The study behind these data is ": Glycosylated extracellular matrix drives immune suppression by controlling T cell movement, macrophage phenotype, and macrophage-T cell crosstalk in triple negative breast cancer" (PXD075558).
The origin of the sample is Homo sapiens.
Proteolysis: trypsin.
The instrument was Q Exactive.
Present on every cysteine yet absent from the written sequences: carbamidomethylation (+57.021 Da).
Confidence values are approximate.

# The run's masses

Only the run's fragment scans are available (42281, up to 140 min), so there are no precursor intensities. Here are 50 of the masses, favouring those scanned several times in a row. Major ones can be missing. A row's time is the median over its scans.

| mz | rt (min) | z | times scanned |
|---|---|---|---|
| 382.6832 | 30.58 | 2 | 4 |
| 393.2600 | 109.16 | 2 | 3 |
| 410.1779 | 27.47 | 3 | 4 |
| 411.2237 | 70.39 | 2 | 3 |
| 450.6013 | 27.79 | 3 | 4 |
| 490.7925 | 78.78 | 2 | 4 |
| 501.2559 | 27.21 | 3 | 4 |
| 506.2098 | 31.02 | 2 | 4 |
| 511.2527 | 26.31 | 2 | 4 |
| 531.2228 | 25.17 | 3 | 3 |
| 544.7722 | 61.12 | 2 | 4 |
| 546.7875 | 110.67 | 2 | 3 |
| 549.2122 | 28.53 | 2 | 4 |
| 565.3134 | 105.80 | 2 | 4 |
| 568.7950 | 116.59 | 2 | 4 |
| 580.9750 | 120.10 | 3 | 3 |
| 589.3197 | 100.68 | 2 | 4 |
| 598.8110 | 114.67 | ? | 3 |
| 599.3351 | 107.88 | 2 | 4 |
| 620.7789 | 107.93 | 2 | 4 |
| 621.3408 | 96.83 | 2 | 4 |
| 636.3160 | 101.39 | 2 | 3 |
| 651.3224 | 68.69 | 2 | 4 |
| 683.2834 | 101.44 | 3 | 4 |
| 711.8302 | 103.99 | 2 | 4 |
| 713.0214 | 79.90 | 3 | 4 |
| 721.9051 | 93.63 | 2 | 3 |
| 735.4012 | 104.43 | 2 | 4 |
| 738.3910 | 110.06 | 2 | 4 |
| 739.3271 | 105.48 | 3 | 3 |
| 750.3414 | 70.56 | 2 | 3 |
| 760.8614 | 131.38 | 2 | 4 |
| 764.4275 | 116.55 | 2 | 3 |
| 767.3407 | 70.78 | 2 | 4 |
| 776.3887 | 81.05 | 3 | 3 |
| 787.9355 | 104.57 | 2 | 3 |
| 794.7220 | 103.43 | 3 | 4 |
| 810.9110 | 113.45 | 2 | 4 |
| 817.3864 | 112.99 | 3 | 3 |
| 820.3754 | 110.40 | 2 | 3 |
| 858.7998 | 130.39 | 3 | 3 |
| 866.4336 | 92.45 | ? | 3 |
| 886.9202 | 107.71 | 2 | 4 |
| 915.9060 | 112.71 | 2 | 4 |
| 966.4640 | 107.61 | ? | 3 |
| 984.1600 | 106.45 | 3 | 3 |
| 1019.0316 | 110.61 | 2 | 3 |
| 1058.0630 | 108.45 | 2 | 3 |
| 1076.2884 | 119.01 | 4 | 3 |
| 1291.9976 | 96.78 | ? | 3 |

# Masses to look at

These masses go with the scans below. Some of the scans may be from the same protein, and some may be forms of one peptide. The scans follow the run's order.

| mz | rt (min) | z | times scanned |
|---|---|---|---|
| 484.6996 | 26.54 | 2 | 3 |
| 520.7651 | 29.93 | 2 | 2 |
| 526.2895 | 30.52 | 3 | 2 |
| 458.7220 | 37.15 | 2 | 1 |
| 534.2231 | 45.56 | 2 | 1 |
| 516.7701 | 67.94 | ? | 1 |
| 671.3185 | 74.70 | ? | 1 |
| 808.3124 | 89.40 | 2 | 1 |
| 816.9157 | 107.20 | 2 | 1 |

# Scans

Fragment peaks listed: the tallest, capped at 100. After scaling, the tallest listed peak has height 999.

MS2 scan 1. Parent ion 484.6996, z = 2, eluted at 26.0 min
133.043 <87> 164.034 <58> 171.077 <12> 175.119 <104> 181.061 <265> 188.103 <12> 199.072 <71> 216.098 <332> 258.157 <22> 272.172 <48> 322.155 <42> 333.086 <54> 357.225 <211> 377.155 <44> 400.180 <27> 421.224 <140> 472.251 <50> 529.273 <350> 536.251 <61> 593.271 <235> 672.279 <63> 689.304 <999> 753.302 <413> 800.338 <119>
Interpreted peaks:
* 133.043 = Imm-C(cam)
* 175.119 = y1
* 188.103 = a2
* 199.072 = b2-NH3
* 216.098 = b2
* 258.157 = y2-CH4SO
* 322.155 = y2
* 333.086 = internal-CGD
* 357.225 = y3-CH4SO
* 377.155 = y6 2+
* 421.224 = y3
* 472.251 = y4-CH4SO
* 529.273 = y5-CH4SO
* 536.251 = y4
* 593.271 = y5
* 689.304 = y6-CH4SO
* 753.302 = y6
Peptide: SQCGDVM[+15.9949]R [firm, 99%]

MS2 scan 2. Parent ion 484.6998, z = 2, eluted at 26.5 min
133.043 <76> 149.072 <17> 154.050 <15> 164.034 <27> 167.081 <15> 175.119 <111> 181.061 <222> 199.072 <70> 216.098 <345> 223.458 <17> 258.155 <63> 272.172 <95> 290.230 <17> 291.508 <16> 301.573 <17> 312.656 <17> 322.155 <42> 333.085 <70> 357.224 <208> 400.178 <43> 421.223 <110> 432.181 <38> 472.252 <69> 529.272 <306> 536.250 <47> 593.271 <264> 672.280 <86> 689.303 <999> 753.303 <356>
Same precursor as scan 1. Shared peaks include that scan's b2, y1, y2, y3, y4, y5 and y6.
Interpreted peaks:
* 133.043 = Imm-C(cam)
* 175.119 = y1
* 199.072 = b2-NH3
* 216.098 = b2
* 258.155 = y2-CH4SO
* 322.155 = y2
* 333.085 = internal-CGD
* 357.224 = y3-CH4SO
* 421.223 = y3
* 432.181 = y7-H2O 2+
* 472.252 = y4-CH4SO
* 529.272 = y5-CH4SO
* 536.250 = y4
* 593.271 = y5
* 689.303 = y6-CH4SO
* 753.303 = y6
Peptide: SQCGDVM[+15.9949]R [firm, 99%]

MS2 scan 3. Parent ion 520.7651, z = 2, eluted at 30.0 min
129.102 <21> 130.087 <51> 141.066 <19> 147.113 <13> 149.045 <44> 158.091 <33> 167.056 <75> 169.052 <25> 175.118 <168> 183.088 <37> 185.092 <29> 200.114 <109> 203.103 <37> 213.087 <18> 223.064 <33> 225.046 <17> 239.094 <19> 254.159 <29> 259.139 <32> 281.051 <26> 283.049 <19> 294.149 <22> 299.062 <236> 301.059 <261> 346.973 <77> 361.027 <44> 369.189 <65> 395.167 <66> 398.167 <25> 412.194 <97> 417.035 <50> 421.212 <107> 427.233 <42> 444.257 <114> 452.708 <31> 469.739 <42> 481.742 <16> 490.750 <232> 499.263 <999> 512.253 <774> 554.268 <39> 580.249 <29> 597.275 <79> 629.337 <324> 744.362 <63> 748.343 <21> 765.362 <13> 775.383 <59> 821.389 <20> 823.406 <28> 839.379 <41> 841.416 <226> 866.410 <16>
Interpreted peaks:
* 158.091 = y1-NH3
* 175.118 = y1
* 185.092 = internal-PD-CO
* 200.114 = b1
* 213.087 = internal-PD
* 259.139 = y2-NH3
* 395.167 = b3-NH3
* 398.167 = internal-PDGQ
* 412.194 = b3
* 421.212 = y8 2+
* 427.233 = y4-NH3
* 444.257 = y4
* 512.253 = p-NH3 2+
* 580.249 = b5-NH3
* 597.275 = b5
* 629.337 = y6
* 744.362 = y7
* 748.343 = b7-NH3
* 765.362 = b7
* 823.406 = y8-H2O
* 841.416 = y8
* 866.410 = b8
Peptide: [+43.0058]-RPDGQPATR [good, 85%]

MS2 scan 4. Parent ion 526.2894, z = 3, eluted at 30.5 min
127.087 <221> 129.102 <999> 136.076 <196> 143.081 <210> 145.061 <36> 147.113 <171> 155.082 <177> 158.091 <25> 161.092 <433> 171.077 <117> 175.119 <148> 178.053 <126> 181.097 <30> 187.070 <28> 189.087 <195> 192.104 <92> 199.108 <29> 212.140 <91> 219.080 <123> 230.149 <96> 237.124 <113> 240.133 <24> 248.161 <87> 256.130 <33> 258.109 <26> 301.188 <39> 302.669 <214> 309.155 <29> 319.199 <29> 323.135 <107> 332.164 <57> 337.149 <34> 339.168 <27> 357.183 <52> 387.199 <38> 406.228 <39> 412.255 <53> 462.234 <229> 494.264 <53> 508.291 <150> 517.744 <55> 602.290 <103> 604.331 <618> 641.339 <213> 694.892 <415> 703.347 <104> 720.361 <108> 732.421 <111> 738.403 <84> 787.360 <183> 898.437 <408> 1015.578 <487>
Interpreted peaks:
* 129.102 = y1-H2O
* 145.061 = internal-SG
* 147.113 = y1
* 161.092 = a2
* 171.077 = b2-H2O
* 181.097 = internal-PT-H2O
* 189.087 = b2
* 199.108 = internal-PT
* 230.149 = y2-H2O
* 248.161 = y2
* 258.109 = b3-H2O
* 301.188 = y3-H2O
* 302.669 = y6 2+
* 319.199 = y3
* 406.228 = y4
* 412.255 = internal-KPSV
* 508.291 = y10 2+
* 604.331 = y6
* 694.892 = y14 2+
* 732.421 = y7
* 738.403 = y15 2+
* 1015.578 = y10
Peptide: TSSGTKPSVKPTSATK [firm, 99%]

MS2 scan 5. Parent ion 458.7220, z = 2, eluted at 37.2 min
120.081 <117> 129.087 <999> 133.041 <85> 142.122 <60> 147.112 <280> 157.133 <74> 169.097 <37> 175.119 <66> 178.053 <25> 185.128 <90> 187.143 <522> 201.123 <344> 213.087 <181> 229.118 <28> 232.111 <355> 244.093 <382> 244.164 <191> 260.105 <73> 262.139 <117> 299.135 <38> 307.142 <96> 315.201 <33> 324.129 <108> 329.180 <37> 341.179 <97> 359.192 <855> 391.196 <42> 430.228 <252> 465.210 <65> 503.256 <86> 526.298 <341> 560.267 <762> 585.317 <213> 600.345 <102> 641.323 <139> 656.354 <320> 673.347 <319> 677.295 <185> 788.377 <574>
Interpreted peaks: no ion series assigned
Peptide: unassigned

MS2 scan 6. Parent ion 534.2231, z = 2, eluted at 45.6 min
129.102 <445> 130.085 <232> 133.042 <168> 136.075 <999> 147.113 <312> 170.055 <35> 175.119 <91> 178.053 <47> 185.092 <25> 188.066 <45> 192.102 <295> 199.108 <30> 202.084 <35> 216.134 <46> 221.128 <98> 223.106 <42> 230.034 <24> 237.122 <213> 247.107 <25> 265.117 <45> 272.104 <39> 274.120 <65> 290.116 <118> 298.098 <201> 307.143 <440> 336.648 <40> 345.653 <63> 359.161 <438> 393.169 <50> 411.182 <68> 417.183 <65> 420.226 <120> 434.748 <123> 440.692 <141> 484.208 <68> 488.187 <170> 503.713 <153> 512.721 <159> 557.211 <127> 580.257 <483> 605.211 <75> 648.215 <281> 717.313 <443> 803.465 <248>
Interpreted peaks:
* 129.102 = y1-H2O
* 130.085 = y1-NH3
* 133.042 = Imm-C(cam)
* 136.075 = Imm-Y
* 147.113 = y1
* 170.055 = b2-H2O
* 188.066 = b2
* 274.120 = internal-CI
* 290.116 = y2-NH3
* 307.143 = y2
* 359.161 = y5 2+
* 411.182 = internal-HCI
* 420.226 = y3
* 440.692 = y6 2+
* 484.208 = y7 2+
* 488.187 = b4
* 580.257 = y4
* 648.215 = b5
* 717.313 = y5
Peptide: [+43.0058]-GSYHCICK [good, 90%]

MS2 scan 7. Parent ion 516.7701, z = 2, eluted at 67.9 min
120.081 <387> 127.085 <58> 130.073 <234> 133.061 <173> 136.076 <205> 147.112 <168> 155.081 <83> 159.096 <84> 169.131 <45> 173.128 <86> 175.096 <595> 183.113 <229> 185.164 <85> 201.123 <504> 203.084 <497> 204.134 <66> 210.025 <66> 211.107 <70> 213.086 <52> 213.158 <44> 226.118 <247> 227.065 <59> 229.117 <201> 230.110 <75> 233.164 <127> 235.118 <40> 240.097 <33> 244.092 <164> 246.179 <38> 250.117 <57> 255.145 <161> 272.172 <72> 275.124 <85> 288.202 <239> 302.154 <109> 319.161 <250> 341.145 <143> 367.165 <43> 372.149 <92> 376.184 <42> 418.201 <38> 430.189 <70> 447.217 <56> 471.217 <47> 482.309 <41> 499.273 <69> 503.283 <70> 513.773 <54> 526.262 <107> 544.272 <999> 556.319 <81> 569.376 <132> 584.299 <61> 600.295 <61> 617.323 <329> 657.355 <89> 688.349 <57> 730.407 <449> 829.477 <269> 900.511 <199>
Interpreted peaks:
* 120.081 = Imm-F
* 147.112 = y1
* 201.123 = a2
* 204.134 = y2
* 211.107 = b2-H2O
* 229.117 = b2
* 319.161 = y3
* 341.145 = internal-PQD
* 376.184 = b3
* 430.189 = y4-NH3
* 447.217 = y4
* 526.262 = y5-H2O
* 544.272 = y5
* 657.355 = y6
Peptide: EVFIPQDGK [firm, 99%]
Probably co-isolated: MAVLNEQVK [z=2] - b2 203.084, y2 246.179, b3 302.154, y4 503.283, y5 617.323, y6 730.407, y7 829.477, y8 900.511

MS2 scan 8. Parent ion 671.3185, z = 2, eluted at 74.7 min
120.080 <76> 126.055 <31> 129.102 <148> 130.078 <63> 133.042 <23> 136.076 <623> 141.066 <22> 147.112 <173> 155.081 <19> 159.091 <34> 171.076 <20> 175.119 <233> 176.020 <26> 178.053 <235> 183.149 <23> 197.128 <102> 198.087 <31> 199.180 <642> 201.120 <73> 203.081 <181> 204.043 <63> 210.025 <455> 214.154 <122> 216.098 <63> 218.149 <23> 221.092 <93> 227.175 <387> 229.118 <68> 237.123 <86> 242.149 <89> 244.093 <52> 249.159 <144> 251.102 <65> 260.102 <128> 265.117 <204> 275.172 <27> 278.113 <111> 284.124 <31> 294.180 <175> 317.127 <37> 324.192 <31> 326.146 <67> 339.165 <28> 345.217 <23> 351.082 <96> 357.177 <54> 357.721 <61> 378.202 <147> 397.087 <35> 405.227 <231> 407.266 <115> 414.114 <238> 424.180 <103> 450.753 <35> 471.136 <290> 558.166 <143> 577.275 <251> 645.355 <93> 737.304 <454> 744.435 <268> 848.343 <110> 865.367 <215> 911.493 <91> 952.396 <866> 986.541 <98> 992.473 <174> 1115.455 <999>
Interpreted peaks:
* 133.042 = Imm-C(cam)
* 136.076 = Imm-Y
* 175.119 = y1
* 198.087 = internal-SQ-H2O
* 199.180 = a2
* 216.098 = internal-SQ
* 227.175 = b2
* 251.102 = internal-YS
* 405.227 = y3
* 424.180 = y7-H2O 2+
* 577.275 = y5
* 737.304 = y6
* 848.343 = y7-NH3
* 865.367 = y7
* 952.396 = y8
* 1115.455 = y9
Peptide: ILYSQCGDVMR [firm, 99%]

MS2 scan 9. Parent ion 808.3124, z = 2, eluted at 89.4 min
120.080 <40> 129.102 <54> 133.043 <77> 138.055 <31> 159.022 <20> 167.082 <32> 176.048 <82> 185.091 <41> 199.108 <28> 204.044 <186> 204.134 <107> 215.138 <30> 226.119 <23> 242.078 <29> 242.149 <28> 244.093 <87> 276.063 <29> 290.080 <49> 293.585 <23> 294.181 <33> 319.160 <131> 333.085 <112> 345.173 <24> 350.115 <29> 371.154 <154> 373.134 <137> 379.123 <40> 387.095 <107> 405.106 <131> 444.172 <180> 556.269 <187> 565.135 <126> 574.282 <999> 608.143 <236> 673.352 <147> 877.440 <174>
Interpreted peaks:
* 120.080 = Imm-F
* 129.102 = y1-H2O
* 133.043 = Imm-C(cam)
* 167.082 = internal-PS-H2O
* 176.048 = a1
* 185.091 = internal-PS
* 204.044 = b1
* 204.134 = y2
* 244.093 = internal-ADG
* 276.063 = internal-CD
* 290.080 = internal-EC
* 319.160 = y3
* 333.085 = b2
* 371.154 = internal-PSAD
* 387.095 = internal-ECD-H2O
* 405.106 = internal-ECD
* 556.269 = y6-H2O
* 574.282 = y6
* 608.143 = b4
* 673.352 = y7
* 877.440 = y9
Peptide: [+43.0058]-CECDMGFVPSADGK [good, 90%]

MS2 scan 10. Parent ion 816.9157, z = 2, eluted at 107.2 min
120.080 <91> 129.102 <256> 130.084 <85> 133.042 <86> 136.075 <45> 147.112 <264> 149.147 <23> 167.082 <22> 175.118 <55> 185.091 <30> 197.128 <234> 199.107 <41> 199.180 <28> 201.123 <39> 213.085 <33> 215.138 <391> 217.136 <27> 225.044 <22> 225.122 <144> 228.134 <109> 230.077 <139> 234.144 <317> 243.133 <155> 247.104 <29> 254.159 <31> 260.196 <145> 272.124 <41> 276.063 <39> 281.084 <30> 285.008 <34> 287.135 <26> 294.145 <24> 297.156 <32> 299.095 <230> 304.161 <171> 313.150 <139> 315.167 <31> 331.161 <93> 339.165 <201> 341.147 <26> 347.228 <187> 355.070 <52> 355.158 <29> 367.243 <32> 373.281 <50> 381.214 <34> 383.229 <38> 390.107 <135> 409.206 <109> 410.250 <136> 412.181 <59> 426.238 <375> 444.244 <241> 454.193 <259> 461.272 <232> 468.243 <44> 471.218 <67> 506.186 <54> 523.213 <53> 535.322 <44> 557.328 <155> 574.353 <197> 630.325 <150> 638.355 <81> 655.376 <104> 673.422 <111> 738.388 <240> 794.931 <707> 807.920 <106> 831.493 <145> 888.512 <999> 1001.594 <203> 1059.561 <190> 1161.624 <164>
Interpreted peaks:
* 129.102 = y1-H2O
* 130.084 = y1-NH3
* 133.042 = Imm-C(cam)
* 147.112 = y1
* 201.123 = internal-TV
* 215.138 = a2
* 225.122 = b2-H2O
* 228.134 = internal-IN
* 230.077 = internal-ND
* 234.144 = y2
* 243.133 = b2
* 276.063 = internal-DC
* 297.156 = internal-NIS-H2O
* 315.167 = internal-NIS
* 339.165 = b3-H2O
* 347.228 = y3
* 390.107 = internal-NDC
* 444.244 = y4-NH3
* 454.193 = b4-H2O
* 461.272 = y4
* 557.328 = y5-NH3
* 574.353 = y5
* 673.422 = y6
* 831.493 = y8
* 888.512 = y9
* 1001.594 = y10
* 1161.624 = y11
Peptide: EINDCIGGTVLNISK [firm, 99%]

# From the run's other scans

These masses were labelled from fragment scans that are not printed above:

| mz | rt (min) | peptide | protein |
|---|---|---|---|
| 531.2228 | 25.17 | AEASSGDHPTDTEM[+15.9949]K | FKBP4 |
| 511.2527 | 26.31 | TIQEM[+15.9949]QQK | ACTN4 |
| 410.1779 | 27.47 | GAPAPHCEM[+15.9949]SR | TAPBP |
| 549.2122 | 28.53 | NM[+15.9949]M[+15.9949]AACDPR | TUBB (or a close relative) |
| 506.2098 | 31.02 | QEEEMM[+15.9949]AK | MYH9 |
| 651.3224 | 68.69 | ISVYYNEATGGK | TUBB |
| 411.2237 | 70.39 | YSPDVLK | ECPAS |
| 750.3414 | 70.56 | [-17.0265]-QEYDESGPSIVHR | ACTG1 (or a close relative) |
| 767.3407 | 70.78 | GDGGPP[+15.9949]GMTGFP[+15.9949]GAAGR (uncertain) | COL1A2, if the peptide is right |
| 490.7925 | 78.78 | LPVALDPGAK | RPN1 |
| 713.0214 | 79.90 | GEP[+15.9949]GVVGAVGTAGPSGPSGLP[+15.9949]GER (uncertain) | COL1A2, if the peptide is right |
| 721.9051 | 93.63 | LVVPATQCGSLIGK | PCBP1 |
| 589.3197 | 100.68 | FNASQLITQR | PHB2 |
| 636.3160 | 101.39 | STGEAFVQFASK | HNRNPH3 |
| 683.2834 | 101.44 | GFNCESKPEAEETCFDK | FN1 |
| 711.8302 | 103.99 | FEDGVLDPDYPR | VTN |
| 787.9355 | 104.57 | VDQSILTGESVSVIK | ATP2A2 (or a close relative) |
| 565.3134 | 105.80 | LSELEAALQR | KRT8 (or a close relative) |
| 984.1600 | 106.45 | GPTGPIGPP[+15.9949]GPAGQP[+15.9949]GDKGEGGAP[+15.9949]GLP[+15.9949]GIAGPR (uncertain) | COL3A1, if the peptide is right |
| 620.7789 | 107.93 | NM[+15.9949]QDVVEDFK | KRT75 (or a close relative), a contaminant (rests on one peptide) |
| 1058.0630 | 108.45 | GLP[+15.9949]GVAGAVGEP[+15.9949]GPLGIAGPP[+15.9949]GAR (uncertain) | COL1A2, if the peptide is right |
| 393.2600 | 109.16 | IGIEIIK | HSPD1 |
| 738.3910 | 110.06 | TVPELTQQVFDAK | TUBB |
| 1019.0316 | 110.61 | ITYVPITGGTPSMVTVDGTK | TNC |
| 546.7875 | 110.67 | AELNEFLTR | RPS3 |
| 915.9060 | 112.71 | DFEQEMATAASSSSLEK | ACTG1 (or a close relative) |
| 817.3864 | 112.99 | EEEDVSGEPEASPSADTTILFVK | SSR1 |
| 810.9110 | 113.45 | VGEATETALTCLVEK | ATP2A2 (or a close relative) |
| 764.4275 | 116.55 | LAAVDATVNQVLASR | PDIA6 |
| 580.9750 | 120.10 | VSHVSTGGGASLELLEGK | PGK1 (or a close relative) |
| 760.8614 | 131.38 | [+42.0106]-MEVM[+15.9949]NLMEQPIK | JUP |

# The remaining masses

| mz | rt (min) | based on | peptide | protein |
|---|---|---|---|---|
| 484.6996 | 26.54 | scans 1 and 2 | SQCGDVM[+15.9949]R | MYL6 (or a close relative) |
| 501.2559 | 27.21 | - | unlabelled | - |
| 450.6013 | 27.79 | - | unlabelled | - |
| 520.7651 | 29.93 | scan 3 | [+43.0058]-RPDGQPATR | HSPG2 |
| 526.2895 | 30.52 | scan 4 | TSSGTKPSVKPTSATK | ZNF638 |
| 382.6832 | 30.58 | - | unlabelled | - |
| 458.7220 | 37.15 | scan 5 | unlabelled | - |
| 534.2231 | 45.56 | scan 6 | [+43.0058]-GSYHCICK | FBN1 |
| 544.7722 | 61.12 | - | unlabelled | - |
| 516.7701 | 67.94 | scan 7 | EVFIPQDGK | CARS1 |
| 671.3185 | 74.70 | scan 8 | ILYSQCGDVMR | MYL6 (or a close relative) |
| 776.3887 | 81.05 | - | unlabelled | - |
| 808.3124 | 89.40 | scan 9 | [+43.0058]-CECDMGFVPSADGK | FBN1 |
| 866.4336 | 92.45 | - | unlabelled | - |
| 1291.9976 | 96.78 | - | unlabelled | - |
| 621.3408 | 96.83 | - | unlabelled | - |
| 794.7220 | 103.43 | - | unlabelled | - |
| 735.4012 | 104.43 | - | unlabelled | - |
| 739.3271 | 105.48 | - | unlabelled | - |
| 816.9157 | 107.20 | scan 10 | EINDCIGGTVLNISK | RSL1D1 |
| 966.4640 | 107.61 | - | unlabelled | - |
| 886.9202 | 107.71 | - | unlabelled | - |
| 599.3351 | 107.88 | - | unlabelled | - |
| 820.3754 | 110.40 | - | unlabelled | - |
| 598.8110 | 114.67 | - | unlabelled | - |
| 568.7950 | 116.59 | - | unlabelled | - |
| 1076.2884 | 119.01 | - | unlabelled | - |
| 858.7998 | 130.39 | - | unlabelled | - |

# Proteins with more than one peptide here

- Scans 1, 2 and 8: 2 peptides of Myosin light polypeptide 6 (MYL6, P60660). These scans cover residues 27-37 of its 151 residues. Each could also come from a close relative.
- Scans 6 and 9: 2 peptides of Fibrillin-1 (FBN1, P35555). These scans cover residues 1429-1442 and 2423-2430 of its 2871 residues.